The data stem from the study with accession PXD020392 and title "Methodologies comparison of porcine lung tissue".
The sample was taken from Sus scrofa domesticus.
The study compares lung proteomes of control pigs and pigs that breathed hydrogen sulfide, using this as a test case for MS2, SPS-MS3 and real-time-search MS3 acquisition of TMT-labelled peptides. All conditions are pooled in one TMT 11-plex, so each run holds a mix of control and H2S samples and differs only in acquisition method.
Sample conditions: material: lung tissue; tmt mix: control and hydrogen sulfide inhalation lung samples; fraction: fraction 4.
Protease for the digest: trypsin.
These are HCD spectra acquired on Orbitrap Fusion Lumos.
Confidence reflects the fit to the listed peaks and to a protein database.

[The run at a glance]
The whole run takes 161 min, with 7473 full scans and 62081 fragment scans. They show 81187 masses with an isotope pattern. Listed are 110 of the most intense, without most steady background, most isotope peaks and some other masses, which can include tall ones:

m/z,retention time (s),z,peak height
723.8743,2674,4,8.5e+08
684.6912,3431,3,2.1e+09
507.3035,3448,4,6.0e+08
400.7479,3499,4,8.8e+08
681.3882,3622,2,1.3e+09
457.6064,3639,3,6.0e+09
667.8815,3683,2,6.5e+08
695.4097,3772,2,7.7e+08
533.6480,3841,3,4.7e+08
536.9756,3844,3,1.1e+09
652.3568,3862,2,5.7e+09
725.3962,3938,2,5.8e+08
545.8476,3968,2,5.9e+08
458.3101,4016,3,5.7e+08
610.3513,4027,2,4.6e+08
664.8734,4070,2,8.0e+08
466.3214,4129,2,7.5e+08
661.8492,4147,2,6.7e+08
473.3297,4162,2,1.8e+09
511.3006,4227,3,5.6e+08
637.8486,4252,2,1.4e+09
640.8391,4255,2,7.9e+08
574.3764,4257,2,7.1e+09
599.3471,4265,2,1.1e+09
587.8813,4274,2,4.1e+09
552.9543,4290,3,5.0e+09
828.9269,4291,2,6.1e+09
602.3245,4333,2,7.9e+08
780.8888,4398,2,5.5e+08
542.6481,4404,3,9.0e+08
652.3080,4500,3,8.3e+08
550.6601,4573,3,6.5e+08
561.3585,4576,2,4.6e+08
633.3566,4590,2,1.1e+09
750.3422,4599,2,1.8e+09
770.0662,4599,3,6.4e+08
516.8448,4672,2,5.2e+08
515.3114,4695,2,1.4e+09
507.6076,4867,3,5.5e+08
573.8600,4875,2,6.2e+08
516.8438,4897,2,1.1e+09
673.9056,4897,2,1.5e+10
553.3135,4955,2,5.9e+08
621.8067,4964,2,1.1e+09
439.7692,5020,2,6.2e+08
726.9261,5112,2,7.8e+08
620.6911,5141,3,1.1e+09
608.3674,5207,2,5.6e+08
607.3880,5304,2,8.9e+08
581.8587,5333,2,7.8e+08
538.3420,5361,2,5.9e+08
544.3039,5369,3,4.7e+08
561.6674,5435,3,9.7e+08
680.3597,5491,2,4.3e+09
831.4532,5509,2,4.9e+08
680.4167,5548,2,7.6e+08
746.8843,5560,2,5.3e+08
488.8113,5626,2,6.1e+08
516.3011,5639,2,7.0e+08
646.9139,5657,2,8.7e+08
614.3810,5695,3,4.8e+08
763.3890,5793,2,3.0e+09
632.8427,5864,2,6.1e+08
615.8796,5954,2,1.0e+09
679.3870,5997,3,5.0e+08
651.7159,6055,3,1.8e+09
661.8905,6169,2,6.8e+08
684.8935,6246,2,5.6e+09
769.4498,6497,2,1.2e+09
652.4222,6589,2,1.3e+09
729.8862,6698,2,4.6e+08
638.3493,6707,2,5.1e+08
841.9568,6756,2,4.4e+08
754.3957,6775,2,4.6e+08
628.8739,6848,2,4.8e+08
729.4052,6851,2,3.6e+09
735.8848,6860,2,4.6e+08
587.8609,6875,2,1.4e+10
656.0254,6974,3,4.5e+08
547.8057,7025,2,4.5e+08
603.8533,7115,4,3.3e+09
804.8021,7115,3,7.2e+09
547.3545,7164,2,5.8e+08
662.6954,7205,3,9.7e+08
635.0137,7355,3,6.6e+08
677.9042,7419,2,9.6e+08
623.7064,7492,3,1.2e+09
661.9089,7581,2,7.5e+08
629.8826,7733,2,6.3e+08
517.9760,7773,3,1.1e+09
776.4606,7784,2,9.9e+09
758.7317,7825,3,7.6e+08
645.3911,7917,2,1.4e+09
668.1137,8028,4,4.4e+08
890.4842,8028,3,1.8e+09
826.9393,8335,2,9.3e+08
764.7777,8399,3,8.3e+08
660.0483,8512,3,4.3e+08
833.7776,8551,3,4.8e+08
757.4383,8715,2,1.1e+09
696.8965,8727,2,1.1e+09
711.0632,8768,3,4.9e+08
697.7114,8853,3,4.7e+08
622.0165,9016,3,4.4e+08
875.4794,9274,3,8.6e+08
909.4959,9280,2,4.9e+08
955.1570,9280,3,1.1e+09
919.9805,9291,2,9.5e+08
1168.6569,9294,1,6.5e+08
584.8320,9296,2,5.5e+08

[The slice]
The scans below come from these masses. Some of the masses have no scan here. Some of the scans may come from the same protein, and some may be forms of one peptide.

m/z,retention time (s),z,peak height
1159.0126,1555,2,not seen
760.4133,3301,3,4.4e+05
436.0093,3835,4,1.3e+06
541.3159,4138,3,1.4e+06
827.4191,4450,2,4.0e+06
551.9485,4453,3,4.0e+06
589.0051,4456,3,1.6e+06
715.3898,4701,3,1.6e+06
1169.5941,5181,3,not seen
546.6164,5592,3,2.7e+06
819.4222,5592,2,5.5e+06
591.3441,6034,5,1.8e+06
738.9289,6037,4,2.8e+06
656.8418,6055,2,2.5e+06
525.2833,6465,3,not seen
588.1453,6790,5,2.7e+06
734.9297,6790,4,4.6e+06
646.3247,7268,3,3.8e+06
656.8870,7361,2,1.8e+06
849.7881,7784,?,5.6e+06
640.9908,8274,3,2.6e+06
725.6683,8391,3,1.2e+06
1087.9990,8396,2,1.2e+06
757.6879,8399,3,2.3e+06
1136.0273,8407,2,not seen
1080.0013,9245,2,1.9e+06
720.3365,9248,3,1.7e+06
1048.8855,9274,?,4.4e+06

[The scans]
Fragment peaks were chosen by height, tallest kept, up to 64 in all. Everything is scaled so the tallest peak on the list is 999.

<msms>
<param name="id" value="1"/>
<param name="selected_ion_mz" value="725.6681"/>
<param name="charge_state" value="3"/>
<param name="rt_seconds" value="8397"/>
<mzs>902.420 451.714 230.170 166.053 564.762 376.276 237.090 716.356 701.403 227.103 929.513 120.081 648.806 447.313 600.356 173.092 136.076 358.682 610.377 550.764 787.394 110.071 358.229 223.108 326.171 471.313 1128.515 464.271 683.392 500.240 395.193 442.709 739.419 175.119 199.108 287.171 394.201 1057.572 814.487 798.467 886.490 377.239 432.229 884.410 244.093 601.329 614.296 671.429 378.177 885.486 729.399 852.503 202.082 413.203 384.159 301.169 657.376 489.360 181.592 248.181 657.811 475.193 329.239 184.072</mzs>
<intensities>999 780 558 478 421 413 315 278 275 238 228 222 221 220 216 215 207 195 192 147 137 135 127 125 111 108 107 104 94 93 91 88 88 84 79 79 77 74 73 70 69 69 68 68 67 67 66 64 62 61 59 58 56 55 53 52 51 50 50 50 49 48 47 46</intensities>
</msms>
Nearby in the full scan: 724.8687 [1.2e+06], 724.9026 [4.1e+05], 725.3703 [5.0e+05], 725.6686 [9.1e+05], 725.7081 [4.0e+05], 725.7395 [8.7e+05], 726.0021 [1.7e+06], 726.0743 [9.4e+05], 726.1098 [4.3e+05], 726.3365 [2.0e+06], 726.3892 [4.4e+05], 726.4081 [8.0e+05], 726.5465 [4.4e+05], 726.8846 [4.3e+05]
Plausible peptides: {"(tmt)-FSHDADPEVSYNSIFAM(ox)": "99%"}
Assigned peaks:
166.053	y1
237.090	y2
384.159	y3
377.239	b1
464.271	b2
601.329	b3
301.169	b3 2+
716.356	b4
358.682	b4 2+
787.394	b5
394.201	b5 2+
902.420	b6
451.714	b6 2+
500.240	b7 2+
1128.515	b8
564.762	b8 2+
614.296	b9 2+
657.811	b10 2+
173.092	y2-CH4SO
884.410	b6-H2O
442.709	b6-H2O 2+
648.806	b10-H2O 2+
184.072	internal NS-H2O
199.108	internal PE-CO
202.082	internal NS
227.103	internal PE
326.171	internal PEV
413.203	internal PEVS
110.071	immonium H
120.081	immonium F
136.076	immonium Y
230.170	tag ion

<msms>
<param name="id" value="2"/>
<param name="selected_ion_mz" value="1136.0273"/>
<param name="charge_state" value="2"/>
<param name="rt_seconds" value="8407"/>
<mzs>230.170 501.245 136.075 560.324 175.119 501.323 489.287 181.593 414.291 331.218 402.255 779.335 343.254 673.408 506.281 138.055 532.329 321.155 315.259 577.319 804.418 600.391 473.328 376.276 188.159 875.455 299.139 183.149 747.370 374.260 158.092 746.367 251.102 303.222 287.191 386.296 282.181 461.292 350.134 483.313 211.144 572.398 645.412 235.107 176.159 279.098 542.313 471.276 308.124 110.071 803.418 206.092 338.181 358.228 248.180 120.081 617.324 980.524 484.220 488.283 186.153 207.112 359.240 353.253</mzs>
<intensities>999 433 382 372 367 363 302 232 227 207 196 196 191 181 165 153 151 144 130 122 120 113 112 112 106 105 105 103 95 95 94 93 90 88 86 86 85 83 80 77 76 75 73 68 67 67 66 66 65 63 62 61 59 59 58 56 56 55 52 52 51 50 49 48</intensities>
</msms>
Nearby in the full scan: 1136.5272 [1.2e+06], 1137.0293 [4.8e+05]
Plausible peptides: {"(tmt)-TASAIYSGYSFDYDYYR": "99%"}
Assigned peaks:
175.119	y1
338.181	y2
501.245	y3
779.335	y5
331.218	b1
402.255	b2
489.287	b3
560.324	b4
673.408	b5
980.524	b8
158.092	y1-NH3
321.155	y2-NH3
484.220	y3-NH3
471.276	b3-H2O
542.313	b4-H2O
303.222	a1
374.260	a2
461.292	a3
532.329	a4
645.412	a5
308.124	internal YSG
350.134	internal SFD
120.081	immonium F
136.075	immonium Y
230.170	tag ion

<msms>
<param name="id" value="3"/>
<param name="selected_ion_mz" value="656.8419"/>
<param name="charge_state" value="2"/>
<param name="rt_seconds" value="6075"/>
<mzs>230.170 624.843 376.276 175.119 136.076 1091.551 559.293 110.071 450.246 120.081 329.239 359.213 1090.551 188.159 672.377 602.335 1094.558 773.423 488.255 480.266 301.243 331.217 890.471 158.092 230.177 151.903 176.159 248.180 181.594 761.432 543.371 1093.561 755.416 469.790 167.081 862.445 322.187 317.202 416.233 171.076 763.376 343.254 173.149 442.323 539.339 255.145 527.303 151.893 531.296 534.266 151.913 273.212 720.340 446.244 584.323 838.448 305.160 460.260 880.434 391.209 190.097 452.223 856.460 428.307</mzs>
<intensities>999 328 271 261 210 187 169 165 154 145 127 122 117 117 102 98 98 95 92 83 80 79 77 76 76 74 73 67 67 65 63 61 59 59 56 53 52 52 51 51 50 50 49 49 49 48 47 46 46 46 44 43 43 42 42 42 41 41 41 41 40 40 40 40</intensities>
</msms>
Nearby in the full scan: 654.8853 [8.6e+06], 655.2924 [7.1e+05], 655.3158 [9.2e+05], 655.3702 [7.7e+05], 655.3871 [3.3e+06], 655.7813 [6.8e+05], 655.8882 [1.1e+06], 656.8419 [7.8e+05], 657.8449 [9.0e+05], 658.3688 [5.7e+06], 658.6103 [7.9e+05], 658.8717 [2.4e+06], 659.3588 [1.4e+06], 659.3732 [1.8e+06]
Plausible peptides: {"(tmt)-EEALTM(ox)AFR": "99%"}
Assigned peaks:
175.119	y1
322.187	y2
359.213	b1
488.255	b2
559.293	b3
672.377	b4
773.423	b5
158.092	y1-NH3
305.160	y2-NH3
761.432	y7-CH4SO
890.471	y8-CH4SO
755.416	b5-H2O
856.460	b6-CH4SO
331.217	a1
460.260	a2
531.296	a3
624.843	precursor-CH4SO 2+
120.081	immonium F
230.170	tag ion

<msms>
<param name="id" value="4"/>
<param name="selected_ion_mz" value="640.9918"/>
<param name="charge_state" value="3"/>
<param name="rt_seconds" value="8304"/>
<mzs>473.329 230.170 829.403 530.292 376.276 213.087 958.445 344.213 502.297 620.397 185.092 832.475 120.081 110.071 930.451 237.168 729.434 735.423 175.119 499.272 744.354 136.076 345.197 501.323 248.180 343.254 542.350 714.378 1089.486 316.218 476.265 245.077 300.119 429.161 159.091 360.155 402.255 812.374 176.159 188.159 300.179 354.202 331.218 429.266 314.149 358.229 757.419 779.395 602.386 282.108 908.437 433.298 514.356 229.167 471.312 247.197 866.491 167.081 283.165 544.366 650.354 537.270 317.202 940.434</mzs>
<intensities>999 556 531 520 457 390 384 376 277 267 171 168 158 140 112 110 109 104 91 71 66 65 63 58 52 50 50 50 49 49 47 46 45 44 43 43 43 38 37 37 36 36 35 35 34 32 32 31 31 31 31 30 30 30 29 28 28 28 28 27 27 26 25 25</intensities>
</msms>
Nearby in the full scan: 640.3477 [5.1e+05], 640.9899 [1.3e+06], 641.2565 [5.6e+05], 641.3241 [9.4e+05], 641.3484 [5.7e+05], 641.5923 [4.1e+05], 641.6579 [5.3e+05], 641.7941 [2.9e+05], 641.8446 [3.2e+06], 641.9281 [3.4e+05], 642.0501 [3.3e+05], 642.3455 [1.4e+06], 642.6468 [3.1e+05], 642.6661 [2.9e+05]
Plausible peptides: {"(tmt)-NWPSDEMPDFPK(tmt)": "99%"}
Assigned peaks:
376.276	y1
473.329	y2
237.168	y2 2+
620.397	y3
735.423	y4
832.475	y5
344.213	b1
530.292	b2
714.378	b4
829.403	b5
958.445	b6
1089.486	b7
602.386	y3-H2O
812.374	b5-NH3
940.434	b6-H2O
316.218	a1
502.297	a2
930.451	a6
167.081	internal PS-H2O
185.092	internal PS
213.087	internal PD
245.077	internal DE
282.108	internal PSD-H2O
300.119	internal PSD
360.155	internal PDF
429.161	internal PSDE
120.081	immonium F
159.091	immonium W
230.170	tag ion

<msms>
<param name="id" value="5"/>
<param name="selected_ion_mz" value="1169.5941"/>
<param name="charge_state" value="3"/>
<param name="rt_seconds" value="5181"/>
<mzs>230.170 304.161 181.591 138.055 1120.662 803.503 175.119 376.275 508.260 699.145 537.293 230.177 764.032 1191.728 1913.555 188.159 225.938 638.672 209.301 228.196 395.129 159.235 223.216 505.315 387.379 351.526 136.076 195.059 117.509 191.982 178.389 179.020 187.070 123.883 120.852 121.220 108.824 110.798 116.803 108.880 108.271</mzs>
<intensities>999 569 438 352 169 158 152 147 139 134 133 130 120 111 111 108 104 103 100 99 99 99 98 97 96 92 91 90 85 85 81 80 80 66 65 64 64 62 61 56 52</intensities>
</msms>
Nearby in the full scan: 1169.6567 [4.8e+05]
Plausible peptides: none found

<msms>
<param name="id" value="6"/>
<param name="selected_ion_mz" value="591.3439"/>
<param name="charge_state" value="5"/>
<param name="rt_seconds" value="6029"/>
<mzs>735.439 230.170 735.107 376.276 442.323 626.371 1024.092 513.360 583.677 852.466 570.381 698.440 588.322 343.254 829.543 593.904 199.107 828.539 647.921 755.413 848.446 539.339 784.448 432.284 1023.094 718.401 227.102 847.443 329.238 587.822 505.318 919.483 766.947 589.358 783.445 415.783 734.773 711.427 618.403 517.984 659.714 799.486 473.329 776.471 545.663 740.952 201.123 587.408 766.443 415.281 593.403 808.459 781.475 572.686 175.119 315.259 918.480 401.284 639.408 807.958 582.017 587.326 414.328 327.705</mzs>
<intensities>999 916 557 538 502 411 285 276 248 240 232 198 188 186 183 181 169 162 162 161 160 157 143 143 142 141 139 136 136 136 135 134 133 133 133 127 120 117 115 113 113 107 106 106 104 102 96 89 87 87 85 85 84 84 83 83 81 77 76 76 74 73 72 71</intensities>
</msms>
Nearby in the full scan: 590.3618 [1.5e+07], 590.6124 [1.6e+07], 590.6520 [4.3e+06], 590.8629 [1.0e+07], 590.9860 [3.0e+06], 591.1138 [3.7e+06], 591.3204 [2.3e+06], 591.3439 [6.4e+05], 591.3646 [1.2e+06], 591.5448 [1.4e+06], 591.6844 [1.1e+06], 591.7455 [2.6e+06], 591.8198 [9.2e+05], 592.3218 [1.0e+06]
Plausible peptides: {"(tmt)-VLAGQTLDINM(ox)AGEPK(tmt)PNRPK(tmt)": "99%"}
Assigned peaks:
376.276	y1
473.329	y2
647.921	y7 2+
432.284	y7 3+
740.952	y9 2+
776.471	y10 2+
517.984	y10 3+
329.238	b1
442.323	b2
513.360	b3
570.381	b4
698.440	b5
799.486	b6
639.408	y7-NH3 2+
781.475	b6-H2O
414.328	a2
230.170	tag ion

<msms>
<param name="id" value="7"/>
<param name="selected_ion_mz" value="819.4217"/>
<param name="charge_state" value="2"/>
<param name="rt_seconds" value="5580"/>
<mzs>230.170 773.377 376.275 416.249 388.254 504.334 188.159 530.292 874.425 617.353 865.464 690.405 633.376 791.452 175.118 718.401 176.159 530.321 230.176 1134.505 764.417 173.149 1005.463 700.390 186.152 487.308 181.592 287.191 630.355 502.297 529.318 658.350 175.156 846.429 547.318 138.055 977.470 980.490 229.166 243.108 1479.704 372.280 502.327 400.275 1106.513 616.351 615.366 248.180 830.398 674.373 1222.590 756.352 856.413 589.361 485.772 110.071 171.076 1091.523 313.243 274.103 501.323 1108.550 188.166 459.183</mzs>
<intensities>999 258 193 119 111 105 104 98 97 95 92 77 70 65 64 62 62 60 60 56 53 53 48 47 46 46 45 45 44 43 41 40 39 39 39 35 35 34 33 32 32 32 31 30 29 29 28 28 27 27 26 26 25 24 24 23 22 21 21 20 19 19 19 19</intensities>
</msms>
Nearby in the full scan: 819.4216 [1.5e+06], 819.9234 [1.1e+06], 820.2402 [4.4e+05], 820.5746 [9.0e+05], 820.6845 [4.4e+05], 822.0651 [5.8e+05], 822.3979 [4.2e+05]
Plausible peptides: {"(tmt)-WNQDTMEQK(tmt)": "99%"}
Assigned peaks:
376.275	y1
504.334	y2
633.376	y3
764.417	y4
865.464	y5
980.490	y6
1108.550	y7
1222.590	y8
416.249	b1
530.292	b2
658.350	b3
773.377	b4
874.425	b5
1005.463	b6
1134.505	b7
487.308	y2-NH3
615.366	y3-H2O
616.351	y3-NH3
1091.523	y7-NH3
756.352	b4-NH3
856.413	b5-H2O
388.254	a1
502.297	a2
630.355	a3
846.429	a5
977.470	a6
1106.513	a7
459.183	internal NQDT
230.170	tag ion

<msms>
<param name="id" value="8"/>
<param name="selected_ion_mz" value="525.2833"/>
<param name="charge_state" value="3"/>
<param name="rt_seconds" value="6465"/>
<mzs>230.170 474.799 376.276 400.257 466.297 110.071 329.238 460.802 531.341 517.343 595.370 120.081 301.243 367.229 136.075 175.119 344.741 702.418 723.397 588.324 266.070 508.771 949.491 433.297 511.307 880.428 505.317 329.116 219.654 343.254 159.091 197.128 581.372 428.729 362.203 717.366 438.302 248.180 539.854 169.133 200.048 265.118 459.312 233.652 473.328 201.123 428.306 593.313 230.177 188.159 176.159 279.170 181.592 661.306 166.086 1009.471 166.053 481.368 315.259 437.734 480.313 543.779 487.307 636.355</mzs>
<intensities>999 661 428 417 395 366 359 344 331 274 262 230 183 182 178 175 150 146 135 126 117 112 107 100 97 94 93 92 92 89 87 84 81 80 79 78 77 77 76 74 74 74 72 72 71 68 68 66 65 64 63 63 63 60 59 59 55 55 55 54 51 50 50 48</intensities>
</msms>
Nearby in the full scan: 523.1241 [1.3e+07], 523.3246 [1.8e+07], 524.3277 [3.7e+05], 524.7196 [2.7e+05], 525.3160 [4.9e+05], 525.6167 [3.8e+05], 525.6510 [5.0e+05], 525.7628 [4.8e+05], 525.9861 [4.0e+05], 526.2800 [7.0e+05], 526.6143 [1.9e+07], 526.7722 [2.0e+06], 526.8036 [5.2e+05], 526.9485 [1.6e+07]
Plausible peptides: {"(tmt)-VHVEYEWNLR": "99%"}
Assigned peaks:
175.119	y1
588.324	y4
717.366	y5
880.428	y6
1009.471	y7
329.238	b1
466.297	b2
233.652	b2 2+
301.243	a1
438.302	a2
110.071	immonium H
136.075	immonium Y
159.091	immonium W
230.170	tag ion

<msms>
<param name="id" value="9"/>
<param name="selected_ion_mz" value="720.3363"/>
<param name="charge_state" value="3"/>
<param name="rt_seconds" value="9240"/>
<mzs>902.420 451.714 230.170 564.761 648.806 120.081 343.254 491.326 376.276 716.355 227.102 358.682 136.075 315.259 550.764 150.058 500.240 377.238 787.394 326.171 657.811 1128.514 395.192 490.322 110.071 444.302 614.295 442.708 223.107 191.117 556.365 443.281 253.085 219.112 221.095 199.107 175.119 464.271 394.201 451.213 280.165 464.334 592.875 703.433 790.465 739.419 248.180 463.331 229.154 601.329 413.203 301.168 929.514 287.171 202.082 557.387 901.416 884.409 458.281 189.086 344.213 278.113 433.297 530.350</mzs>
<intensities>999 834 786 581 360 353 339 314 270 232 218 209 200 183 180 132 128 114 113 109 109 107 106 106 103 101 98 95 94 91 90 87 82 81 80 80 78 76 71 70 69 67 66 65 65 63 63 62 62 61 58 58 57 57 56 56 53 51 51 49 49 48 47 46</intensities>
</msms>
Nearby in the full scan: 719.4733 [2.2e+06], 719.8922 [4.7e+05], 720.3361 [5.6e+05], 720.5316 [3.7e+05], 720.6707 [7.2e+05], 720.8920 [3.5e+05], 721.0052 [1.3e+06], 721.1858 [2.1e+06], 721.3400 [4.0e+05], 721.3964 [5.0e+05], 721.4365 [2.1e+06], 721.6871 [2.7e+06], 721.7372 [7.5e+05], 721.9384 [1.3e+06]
Against scan 1, this peptide measures about 16.00 Da lighter. Shared peaks include that scan's b5 2+, b6, b6 2+, b7 2+, b8, b8 2+, b9 2+ and b10 2+. Moved by the same mass: scan 1's y1 to 150.058, y2 to 221.095.
Plausible peptides: {"(tmt)-FSHDADPEVSYNSIFAM": "99%"}
Assigned peaks:
150.058	y1
221.095	y2
377.238	b1
464.271	b2
601.329	b3
301.168	b3 2+
716.355	b4
358.682	b4 2+
787.394	b5
394.201	b5 2+
902.420	b6
451.714	b6 2+
500.240	b7 2+
1128.514	b8
564.761	b8 2+
614.295	b9 2+
657.811	b10 2+
884.409	b6-H2O
442.708	b6-H2O 2+
648.806	b10-H2O 2+
191.117	internal FA-CO
199.107	internal PE-CO
202.082	internal NS
219.112	internal FA
227.102	internal PE
278.113	internal YN
326.171	internal PEV
413.203	internal PEVS
110.071	immonium H
120.081	immonium F
136.075	immonium Y
230.170	tag ion

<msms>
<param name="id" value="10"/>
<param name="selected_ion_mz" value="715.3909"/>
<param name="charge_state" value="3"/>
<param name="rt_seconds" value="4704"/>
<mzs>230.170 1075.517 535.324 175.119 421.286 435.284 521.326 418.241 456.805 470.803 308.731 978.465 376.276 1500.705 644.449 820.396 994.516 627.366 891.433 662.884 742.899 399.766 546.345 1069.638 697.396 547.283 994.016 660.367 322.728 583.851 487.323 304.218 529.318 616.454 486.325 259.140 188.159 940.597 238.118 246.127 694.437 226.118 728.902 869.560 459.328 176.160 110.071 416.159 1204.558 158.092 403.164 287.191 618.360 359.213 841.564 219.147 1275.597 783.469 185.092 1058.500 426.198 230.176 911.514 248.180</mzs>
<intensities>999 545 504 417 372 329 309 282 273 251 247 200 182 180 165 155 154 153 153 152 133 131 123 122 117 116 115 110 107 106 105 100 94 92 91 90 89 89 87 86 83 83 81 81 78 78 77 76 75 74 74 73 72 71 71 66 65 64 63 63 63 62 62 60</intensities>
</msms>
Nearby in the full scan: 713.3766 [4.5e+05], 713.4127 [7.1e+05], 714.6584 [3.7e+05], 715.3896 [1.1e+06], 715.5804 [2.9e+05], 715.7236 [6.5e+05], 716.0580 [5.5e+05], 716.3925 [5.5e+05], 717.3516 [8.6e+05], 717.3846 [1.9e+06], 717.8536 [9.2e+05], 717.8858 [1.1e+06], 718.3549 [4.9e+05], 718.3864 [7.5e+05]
Plausible peptides: {"(tmt)-GK(tmt)PGAAEPSAC(cam)LEAATR": "99%"}
Assigned peaks:
175.119	y1
418.241	y4
547.283	y5
660.367	y6
820.396	y7
891.433	y8
978.465	y9
1075.517	y10
1204.558	y11
1275.597	y12
1500.705	y15
287.191	b1
644.449	b2
322.728	b2 2+
399.766	b4 2+
869.560	b5
435.284	b5 2+
940.597	b6
470.803	b6 2+
1069.638	b7
535.324	b7 2+
583.851	b8 2+
627.366	b9 2+
662.884	b10 2+
742.899	b11 2+
158.092	y1-NH3
259.140	y2-NH3
1058.500	y10-NH3
618.360	b9-H2O 2+
616.454	a2
841.564	a5
185.092	internal PS
226.118	internal PGA
403.164	internal C(cam)LE
416.159	internal PSAC(cam)
426.198	internal PGAAE
230.170	tag ion

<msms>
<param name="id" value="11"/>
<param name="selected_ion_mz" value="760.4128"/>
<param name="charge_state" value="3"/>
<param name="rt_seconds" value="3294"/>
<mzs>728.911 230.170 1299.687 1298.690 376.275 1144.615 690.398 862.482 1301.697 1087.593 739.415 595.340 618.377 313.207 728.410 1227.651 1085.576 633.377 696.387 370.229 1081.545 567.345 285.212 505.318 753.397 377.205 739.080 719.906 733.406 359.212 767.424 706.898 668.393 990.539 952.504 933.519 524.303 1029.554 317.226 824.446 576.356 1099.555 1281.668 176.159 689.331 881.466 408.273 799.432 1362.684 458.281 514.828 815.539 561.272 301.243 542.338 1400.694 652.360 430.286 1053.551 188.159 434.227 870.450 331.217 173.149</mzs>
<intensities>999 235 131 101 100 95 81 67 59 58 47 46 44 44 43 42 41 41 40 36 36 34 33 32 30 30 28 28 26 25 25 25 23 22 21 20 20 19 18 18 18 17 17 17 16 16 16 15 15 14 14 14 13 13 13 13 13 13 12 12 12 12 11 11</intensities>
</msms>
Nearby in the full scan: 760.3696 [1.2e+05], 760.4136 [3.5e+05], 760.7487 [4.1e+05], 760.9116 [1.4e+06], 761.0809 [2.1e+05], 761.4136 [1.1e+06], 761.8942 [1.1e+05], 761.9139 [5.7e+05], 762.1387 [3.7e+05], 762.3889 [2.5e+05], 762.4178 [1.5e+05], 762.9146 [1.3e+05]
Plausible peptides: {"(tmt)-EVK(tmt)PGSM(ox)GGQTDGGQK(tmt)": "90%"}
Assigned peaks:
376.275	y1
618.377	y4
733.406	y5
359.212	b1
458.281	b2
815.539	b3
408.273	b3 2+
1400.694	y13-CH4SO
952.504	y15-NH3 2+
331.217	a1
430.286	a2
739.080	precursor-CH4SO 3+
230.170	tag ion
739.415	precursor-CH4SO 3+ iso1
Further peaks fit a co-eluting peptide: (tmt)-M(ox)GPGATAGGAEK(tmt) (2+, m/z 760.91): b2 434.227, y2 505.318, y3 576.356, y4 633.377, y5 690.398, y7 862.482, y8 933.519, y9 990.539, y10 1087.593, y11 1144.615

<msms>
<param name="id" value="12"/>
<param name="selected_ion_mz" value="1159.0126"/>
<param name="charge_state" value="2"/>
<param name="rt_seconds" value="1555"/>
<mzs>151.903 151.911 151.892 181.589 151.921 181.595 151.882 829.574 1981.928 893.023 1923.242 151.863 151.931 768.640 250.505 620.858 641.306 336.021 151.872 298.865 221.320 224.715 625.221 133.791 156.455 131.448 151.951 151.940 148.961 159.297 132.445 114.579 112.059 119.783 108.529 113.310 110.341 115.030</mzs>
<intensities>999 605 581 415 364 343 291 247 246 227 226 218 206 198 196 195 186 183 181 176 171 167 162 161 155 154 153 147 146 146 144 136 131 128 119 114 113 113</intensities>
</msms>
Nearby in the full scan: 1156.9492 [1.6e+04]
Plausible peptides: no reliable match

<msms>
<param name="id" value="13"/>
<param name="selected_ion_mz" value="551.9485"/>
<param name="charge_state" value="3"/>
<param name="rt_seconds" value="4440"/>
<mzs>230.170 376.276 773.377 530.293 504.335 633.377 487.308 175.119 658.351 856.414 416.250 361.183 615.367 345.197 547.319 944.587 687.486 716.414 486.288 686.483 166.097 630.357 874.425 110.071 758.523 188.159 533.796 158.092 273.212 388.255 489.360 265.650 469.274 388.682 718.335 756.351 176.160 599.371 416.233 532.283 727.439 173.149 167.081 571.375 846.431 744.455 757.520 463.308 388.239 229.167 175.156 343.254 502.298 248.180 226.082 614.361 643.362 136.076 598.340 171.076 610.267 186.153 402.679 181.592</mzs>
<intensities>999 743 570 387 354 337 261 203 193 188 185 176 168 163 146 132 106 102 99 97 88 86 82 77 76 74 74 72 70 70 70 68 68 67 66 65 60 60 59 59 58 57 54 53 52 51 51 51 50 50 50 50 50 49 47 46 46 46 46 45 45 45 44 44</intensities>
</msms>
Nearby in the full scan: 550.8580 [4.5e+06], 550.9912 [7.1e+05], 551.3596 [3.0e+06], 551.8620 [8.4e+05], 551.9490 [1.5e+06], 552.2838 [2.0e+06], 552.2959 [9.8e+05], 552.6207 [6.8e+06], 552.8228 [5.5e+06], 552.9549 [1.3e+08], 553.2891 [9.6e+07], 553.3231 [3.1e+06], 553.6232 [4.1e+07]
Against scan 7, the neutral mass is about 15.99 Da heavier. Shared peaks include scan 7's b1, b2, b3, b4, b5, y1, y2 and y3.
Plausible peptides: {"(tmt)-WNQDTM(ox)EQK(tmt)": "99%"}
Assigned peaks:
376.276	y1
504.335	y2
633.377	y3
416.250	b1
530.293	b2
658.351	b3
773.377	b4
874.425	b5
487.308	y2-NH3
615.367	y3-H2O
716.414	y4-CH4SO
756.351	b4-NH3
856.414	b5-H2O
388.255	a1
502.298	a2
630.357	a3
846.431	a5
230.170	tag ion

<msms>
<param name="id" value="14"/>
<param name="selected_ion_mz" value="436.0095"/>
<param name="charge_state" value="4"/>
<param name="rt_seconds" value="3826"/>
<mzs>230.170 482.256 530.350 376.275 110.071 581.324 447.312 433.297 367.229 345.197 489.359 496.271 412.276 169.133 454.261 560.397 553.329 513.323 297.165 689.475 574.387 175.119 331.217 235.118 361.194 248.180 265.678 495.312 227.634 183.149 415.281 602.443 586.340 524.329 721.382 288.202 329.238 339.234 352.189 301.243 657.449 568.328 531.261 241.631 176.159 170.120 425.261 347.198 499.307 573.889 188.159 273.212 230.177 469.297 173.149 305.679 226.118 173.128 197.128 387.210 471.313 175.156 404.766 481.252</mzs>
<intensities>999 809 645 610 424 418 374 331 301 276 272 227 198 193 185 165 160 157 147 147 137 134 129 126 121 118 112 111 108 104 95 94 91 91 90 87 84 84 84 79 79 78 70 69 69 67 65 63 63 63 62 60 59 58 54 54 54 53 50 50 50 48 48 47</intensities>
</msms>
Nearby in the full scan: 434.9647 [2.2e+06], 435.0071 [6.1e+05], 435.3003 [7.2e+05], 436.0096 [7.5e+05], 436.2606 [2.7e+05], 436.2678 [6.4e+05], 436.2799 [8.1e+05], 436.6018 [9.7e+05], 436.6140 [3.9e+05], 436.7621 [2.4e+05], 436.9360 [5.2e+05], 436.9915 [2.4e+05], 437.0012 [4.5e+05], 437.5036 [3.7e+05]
Plausible peptides: {"(tmt)-HEPQPPHSILK(tmt)": "99%"}
Assigned peaks:
376.275	y1
489.359	y2
602.443	y3
689.475	y4
367.229	b1
496.271	b2
297.165	b3 2+
721.382	b4
361.194	b4 2+
404.766	y5-H2O 2+
352.189	b4-H2O 2+
339.234	a1
110.071	immonium H
230.170	tag ion

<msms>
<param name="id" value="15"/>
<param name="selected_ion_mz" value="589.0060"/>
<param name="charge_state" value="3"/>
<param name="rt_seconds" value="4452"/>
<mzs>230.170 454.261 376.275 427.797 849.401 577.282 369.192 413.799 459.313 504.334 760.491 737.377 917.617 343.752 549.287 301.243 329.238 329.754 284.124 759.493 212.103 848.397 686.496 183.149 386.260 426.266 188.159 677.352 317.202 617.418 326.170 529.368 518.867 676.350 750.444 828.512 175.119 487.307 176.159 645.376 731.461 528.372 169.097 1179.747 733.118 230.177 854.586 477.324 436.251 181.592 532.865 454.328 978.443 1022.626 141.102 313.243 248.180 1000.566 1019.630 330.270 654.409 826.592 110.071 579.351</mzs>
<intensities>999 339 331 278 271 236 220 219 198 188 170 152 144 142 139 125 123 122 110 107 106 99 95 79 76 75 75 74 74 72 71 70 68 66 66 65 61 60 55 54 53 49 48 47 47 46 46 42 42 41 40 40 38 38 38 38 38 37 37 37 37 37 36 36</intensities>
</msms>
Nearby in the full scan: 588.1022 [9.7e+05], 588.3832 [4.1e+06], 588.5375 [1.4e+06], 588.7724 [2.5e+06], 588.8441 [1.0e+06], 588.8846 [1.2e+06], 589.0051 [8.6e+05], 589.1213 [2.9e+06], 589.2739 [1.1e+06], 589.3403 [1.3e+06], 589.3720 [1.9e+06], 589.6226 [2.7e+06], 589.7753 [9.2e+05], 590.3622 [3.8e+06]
Plausible peptides: {"(tmt)-SHPADLSPNIQK(tmt)": "99%"}
Assigned peaks:
376.275	y1
504.334	y2
617.418	y3
731.461	y4
828.512	y5
317.202	b1
454.261	b2
737.377	b5
369.192	b5 2+
487.307	y2-NH3
436.251	b2-H2O
426.266	a2
284.124	internal PAD
110.071	immonium H
230.170	tag ion

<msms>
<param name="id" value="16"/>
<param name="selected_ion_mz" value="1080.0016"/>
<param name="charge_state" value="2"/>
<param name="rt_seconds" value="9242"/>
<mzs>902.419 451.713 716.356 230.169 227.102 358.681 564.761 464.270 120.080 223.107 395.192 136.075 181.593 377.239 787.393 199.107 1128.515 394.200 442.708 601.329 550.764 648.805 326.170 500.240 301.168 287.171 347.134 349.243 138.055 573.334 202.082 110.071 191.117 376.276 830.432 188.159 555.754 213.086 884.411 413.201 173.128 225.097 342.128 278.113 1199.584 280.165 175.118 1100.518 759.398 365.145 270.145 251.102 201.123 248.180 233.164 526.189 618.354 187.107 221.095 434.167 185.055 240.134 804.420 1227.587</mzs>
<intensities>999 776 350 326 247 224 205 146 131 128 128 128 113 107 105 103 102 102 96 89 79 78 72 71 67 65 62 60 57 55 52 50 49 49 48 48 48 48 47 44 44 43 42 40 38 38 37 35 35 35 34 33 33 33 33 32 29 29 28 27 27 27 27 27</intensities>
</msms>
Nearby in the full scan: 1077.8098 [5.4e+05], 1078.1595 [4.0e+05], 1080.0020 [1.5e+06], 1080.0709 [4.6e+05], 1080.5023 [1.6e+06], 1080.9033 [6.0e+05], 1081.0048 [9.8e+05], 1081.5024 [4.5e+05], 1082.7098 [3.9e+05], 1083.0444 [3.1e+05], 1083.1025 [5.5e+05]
Same neutral mass as scan 9, at another charge and at about the same time. Shared peaks include that scan's b2, b3, b4, b5, b6, b8, b8 2+ and y2.
Plausible peptides: {"(tmt)-FSHDADPEVSYNSIFAM": "99%"}
Assigned peaks:
221.095	y2
377.239	b1
464.270	b2
601.329	b3
716.356	b4
787.393	b5
902.419	b6
1128.515	b8
564.761	b8 2+
1227.587	b9
884.411	b6-H2O
555.754	b8-H2O 2+
648.805	b10-H2O 2+
349.243	a1
573.334	a3
759.398	a5
1100.518	a8
1199.584	a9
173.128	internal SI-CO
187.107	internal VS
199.107	internal PE-CO
201.123	internal SI
202.082	internal NS
213.086	internal DP
223.107	internal SY-CO
225.097	internal SH
227.102	internal PE
251.102	internal SY
278.113	internal YN
326.170	internal PEV
342.128	internal DPE
347.134	internal SYN-H2O
365.145	internal SYN
413.201	internal PEVS
110.071	immonium H
120.080	immonium F
136.075	immonium Y
230.169	tag ion

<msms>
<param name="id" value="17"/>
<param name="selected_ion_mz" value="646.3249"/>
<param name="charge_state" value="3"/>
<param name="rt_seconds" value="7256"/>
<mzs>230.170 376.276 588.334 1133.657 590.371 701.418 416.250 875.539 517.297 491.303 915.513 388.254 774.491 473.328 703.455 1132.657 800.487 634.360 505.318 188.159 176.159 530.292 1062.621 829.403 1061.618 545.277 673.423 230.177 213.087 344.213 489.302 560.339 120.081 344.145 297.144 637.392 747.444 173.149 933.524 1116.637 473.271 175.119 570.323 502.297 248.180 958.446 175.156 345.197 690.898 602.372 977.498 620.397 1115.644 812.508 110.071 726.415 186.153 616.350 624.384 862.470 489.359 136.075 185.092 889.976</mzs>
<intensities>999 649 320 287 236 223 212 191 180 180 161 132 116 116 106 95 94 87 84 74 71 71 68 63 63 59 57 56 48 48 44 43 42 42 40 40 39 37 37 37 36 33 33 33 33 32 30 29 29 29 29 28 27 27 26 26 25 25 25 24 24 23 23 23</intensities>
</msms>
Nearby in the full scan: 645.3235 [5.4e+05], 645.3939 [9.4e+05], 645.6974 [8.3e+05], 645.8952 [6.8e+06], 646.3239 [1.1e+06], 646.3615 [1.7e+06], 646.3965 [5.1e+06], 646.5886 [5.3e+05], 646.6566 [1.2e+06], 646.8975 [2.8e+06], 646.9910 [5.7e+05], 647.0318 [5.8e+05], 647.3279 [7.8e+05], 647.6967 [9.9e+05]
Against scan 4, the neutral mass is about 16.00 Da heavier. Recurring here: that scan's b1, b2, b5, b6, y1, y2 and y3.
Plausible peptides: {"(tmt)-NWPSDEM(ox)PDFPK(tmt)": "98%"}
Assigned peaks:
376.276	y1
473.328	y2
620.397	y3
344.213	b1
530.292	b2
829.403	b5
958.446	b6
502.297	a2
120.081	immonium F
230.170	tag ion
Further peaks fit a co-eluting peptide: (tmt)-WTAIVDK(tmt) (2+, m/z 645.89): y2 491.303, b2 517.297, b3 588.334, y3 590.371, b4 701.418, y4 703.455, y5 774.491, b5 800.487, y6 875.539, b6 915.513

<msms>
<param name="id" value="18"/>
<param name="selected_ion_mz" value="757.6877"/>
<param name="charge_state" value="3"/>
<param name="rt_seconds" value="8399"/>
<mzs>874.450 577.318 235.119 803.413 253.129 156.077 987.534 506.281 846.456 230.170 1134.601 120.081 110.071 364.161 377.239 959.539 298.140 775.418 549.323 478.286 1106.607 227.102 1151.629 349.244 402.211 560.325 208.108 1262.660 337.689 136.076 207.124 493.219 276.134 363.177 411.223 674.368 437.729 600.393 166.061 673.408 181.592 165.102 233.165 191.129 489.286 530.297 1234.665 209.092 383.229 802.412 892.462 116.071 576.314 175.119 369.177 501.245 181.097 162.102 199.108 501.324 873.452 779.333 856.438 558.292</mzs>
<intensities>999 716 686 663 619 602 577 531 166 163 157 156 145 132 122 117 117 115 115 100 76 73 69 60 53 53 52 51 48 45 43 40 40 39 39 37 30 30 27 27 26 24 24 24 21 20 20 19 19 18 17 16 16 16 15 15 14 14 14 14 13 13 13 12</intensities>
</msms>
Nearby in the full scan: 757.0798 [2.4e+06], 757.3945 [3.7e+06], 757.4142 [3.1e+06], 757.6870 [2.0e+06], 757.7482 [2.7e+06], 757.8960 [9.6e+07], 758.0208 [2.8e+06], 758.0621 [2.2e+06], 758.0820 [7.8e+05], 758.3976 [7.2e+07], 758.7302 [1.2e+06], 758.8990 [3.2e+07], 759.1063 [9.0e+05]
Same neutral mass as scan 2, at another charge and at about the same time. Recurring here: scan 2's b3, b4, b5, y1, y3 and y5.
Plausible peptides: {"(tmt)-TASAIYSGYSFDYDYYR": "90%"}
Assigned peaks:
175.119	y1
501.245	y3
779.333	y5
489.286	b3
560.325	b4
673.408	b5
120.081	immonium F
136.076	immonium Y
230.170	tag ion

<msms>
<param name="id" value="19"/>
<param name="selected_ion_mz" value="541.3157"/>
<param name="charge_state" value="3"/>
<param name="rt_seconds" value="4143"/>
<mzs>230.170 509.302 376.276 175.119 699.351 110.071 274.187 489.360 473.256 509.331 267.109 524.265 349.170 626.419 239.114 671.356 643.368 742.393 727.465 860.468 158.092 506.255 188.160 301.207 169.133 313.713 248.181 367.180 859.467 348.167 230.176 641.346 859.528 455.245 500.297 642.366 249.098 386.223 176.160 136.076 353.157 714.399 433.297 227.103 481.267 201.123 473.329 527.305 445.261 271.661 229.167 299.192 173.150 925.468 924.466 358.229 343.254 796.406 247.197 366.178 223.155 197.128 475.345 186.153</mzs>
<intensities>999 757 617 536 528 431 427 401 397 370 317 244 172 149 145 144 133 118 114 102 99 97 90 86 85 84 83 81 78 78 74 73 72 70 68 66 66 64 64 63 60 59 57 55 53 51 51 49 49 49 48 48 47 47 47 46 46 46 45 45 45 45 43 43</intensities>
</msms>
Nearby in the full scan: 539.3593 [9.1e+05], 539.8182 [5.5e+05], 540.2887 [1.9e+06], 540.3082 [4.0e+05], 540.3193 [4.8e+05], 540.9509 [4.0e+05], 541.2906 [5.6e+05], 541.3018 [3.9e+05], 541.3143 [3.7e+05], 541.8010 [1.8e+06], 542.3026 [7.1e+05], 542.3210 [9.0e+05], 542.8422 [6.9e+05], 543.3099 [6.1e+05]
Plausible peptides: {"(tmt)-S(-h2o)SSPEPVTHLK(tmt)": "70%", "(tmt)-SS(-h2o)SPEPVTHLK(tmt)": "15%", "(tmt)-SSS(-h2o)PEPVTHLK(tmt)": "10%"}
Localization is not certain.
Assigned peaks for the first candidate:
376.276	y1
489.360	y2
626.419	y3
313.713	y3 2+
727.465	y4
299.192	b1
386.223	b2
473.256	b3
699.351	b5
796.406	b6
455.245	b3-H2O
358.229	a2
445.261	a3
671.356	a5
110.071	immonium H
230.170	tag ion

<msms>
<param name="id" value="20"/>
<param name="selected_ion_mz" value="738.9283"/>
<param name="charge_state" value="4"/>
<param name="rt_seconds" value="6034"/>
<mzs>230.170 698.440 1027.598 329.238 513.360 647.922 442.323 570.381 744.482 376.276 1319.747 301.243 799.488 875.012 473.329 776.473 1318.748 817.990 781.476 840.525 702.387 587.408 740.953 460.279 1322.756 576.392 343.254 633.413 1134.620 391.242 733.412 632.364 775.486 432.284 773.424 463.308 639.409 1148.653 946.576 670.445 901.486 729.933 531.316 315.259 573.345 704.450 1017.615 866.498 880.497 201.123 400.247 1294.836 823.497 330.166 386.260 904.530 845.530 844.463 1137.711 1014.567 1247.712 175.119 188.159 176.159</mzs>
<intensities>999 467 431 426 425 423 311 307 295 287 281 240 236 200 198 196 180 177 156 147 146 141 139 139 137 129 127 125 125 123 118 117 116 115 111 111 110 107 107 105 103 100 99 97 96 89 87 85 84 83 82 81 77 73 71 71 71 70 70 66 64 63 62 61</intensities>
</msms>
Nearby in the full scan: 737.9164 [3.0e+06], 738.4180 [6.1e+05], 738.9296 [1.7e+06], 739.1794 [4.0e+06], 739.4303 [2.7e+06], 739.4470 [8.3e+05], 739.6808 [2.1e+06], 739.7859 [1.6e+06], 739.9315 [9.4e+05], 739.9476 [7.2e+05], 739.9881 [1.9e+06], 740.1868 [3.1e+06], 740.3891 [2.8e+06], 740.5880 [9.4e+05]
Same neutral mass as scan 6, at another charge and at about the same time. The peaks in common include that scan's b5, b6, y1, y2, y7 2+, y7 3+, y9 2+ and y10 2+.
Plausible peptides: {"(tmt)-VLAGQTLDINM(ox)AGEPK(tmt)PNRPK(tmt)": "99%"}
Assigned peaks:
376.276	y1
473.329	y2
840.525	y5
1294.836	y7
647.922	y7 2+
432.284	y7 3+
740.953	y9 2+
776.473	y10 2+
329.238	b1
442.323	b2
513.360	b3
570.381	b4
698.440	b5
799.488	b6
1027.598	b8
823.497	y5-NH3
639.409	y7-NH3 2+
781.476	b6-H2O
301.243	a1
670.445	a5
330.166	internal TLD
230.170	tag ion
Further peaks fit a co-eluting peptide: (tmt)-VMATTPASLK(tmt) (2+, m/z 738.95): b2 460.279, b3 531.316, y3 576.392, b4 632.364, b5 733.412, y5 744.482, y6 845.530, y7 946.576, y8 1017.615, y9 1148.653

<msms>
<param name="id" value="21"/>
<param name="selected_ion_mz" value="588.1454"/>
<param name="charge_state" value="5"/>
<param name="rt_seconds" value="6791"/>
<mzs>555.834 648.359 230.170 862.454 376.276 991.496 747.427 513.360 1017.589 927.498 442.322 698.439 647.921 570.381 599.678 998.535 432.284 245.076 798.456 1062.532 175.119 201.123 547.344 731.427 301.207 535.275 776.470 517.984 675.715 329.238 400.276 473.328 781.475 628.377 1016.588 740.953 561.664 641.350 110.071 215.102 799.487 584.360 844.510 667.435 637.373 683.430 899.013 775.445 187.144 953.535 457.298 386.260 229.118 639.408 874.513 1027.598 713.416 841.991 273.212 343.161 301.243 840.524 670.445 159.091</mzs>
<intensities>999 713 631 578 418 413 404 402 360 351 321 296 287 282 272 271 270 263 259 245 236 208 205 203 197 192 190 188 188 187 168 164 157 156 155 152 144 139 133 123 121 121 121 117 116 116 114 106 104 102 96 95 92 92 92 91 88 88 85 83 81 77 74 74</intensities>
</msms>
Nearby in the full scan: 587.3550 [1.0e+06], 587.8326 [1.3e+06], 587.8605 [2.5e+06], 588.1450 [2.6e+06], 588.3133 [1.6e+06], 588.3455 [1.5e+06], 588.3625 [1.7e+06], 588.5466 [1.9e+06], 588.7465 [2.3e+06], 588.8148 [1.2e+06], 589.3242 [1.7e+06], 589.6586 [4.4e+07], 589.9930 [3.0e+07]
Relative to scan 6, this peptide measures about 15.99 Da lighter. The peaks in common include scan 6's b6, y1, y2, y7 2+, y7 3+, y9 2+, y10 2+ and y10 3+.
Plausible peptides: {"(tmt)-VLAGQTLDINMAGEPK(tmt)PNRPK(tmt)": "99%"}
Assigned peaks:
376.276	y1
473.328	y2
840.524	y5
647.921	y7 2+
432.284	y7 3+
740.953	y9 2+
776.470	y10 2+
517.984	y10 3+
841.991	y11 2+
561.664	y11 3+
899.013	y12 2+
599.678	y12 3+
637.373	y13 3+
675.715	y14 3+
713.416	y15 3+
329.238	b1
442.322	b2
513.360	b3
570.381	b4
698.439	b5
799.487	b6
1027.598	b8
639.408	y7-NH3 2+
781.475	b6-H2O
301.243	a1
670.445	a5
343.161	internal DIN
584.360	internal EPK(tmt)
230.170	tag ion

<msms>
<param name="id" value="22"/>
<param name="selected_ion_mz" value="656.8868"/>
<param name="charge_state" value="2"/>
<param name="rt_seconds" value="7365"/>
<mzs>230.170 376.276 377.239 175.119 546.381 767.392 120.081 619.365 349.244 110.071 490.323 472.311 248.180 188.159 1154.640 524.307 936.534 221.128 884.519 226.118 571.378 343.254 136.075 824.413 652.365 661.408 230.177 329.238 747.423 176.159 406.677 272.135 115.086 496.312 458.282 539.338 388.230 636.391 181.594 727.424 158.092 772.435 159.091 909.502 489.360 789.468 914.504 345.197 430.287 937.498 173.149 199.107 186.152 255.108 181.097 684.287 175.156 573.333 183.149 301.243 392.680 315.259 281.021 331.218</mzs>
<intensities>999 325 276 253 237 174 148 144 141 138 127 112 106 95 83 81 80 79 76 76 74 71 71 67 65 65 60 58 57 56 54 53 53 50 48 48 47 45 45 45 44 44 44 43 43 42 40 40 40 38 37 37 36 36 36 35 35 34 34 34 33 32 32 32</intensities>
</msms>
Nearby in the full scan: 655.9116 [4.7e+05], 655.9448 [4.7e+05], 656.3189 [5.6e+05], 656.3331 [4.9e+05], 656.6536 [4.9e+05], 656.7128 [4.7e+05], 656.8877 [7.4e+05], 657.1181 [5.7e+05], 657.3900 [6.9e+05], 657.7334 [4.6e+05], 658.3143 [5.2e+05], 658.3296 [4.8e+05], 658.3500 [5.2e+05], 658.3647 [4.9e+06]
Plausible peptides: {"(tmt)-FFQDGLK(tmt)": "99%"}
Assigned peaks:
376.276	y1
489.360	y2
546.381	y3
661.408	y4
789.468	y5
936.534	y6
377.239	b1
524.307	b2
652.365	b3
767.392	b4
824.413	b5
937.498	b6
772.435	y5-NH3
349.244	a1
496.312	a2
909.502	a6
120.081	immonium F
230.170	tag ion

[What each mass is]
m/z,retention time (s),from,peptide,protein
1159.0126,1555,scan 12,unassigned,-
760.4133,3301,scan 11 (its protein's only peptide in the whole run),(tmt)-EVK(tmt)PGSM(ox)GGQTDGGQK(tmt),Adhesion G protein-coupled receptor E2 (A0A4X1SEC6) (rests on one peptide)
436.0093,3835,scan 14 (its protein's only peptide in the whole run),(tmt)-HEPQPPHSILK(tmt),SH3 domain-containing protein (A0A8D1CDC8) (rests on one peptide)
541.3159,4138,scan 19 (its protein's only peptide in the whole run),(tmt)-S(-h2o)SSPEPVTHLK(tmt) (site uncertain),ARHGAP1 (rests on one peptide)
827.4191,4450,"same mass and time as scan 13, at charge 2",(tmt)-WNQDTM(ox)EQK(tmt),"Alpha-1,4 glucan phosphorylase (A0A8D2C2H4)"
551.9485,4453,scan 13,(tmt)-WNQDTM(ox)EQK(tmt),"Alpha-1,4 glucan phosphorylase (A0A8D2C2H4)"
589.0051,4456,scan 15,(tmt)-SHPADLSPNIQK(tmt),ASAP1
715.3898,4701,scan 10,(tmt)-GK(tmt)PGAAEPSAC(cam)LEAATR,KIAA2013 (F1RF78)
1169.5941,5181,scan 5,unassigned,-
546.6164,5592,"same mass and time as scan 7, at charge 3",(tmt)-WNQDTMEQK(tmt),"Alpha-1,4 glucan phosphorylase (A0A8D2C2H4)"
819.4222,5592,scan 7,(tmt)-WNQDTMEQK(tmt),"Alpha-1,4 glucan phosphorylase (A0A8D2C2H4)"
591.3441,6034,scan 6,(tmt)-VLAGQTLDINM(ox)AGEPK(tmt)PNRPK(tmt),RALY
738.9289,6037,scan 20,(tmt)-VLAGQTLDINM(ox)AGEPK(tmt)PNRPK(tmt),RALY
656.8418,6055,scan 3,(tmt)-EEALTM(ox)AFR,ASAP1
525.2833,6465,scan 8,(tmt)-VHVEYEWNLR,ASAP1
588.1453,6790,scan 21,(tmt)-VLAGQTLDINMAGEPK(tmt)PNRPK(tmt),RALY
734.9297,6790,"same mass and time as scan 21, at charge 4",(tmt)-VLAGQTLDINMAGEPK(tmt)PNRPK(tmt),RALY
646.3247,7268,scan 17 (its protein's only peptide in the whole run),(tmt)-NWPSDEM(ox)PDFPK(tmt),ARHGAP1 (rests on one peptide)
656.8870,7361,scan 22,(tmt)-FFQDGLK(tmt),ASAP1
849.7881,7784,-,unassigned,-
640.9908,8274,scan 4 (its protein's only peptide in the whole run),(tmt)-NWPSDEMPDFPK(tmt),ARHGAP1 (rests on one peptide)
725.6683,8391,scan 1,(tmt)-FSHDADPEVSYNSIFAM(ox),PSMD2
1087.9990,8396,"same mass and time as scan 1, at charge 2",(tmt)-FSHDADPEVSYNSIFAM(ox),PSMD2
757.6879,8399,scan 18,(tmt)-TASAIYSGYSFDYDYYR,RALY
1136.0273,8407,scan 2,(tmt)-TASAIYSGYSFDYDYYR,RALY
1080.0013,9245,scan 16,(tmt)-FSHDADPEVSYNSIFAM,PSMD2
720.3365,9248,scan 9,(tmt)-FSHDADPEVSYNSIFAM,PSMD2
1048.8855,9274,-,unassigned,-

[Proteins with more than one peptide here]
- Scans 2, 6, 18, 20 and 21: 2 peptides of RALY heterogeneous nuclear ribonucleoprotein (RALY, A0A8D1MJJ9). These scans cover residues 79-99 and 104-120 of its 356 residues.
- Scans 3, 8, 15 and 22: 4 peptides of ArfGAP with SH3 domain, ankyrin repeat and PH domain 1 (ASAP1, A0A8D1TCR6). These scans cover residues 250-256, 416-424, 701-710 and 1023-1034 of its 1129 residues.
- Scans 4, 17 and 19: 2 peptides of Rho GTPase activating protein 1 (ARHGAP1, A0A287AZG0). These scans cover residues 32-43 and 49-59 of its 450 residues.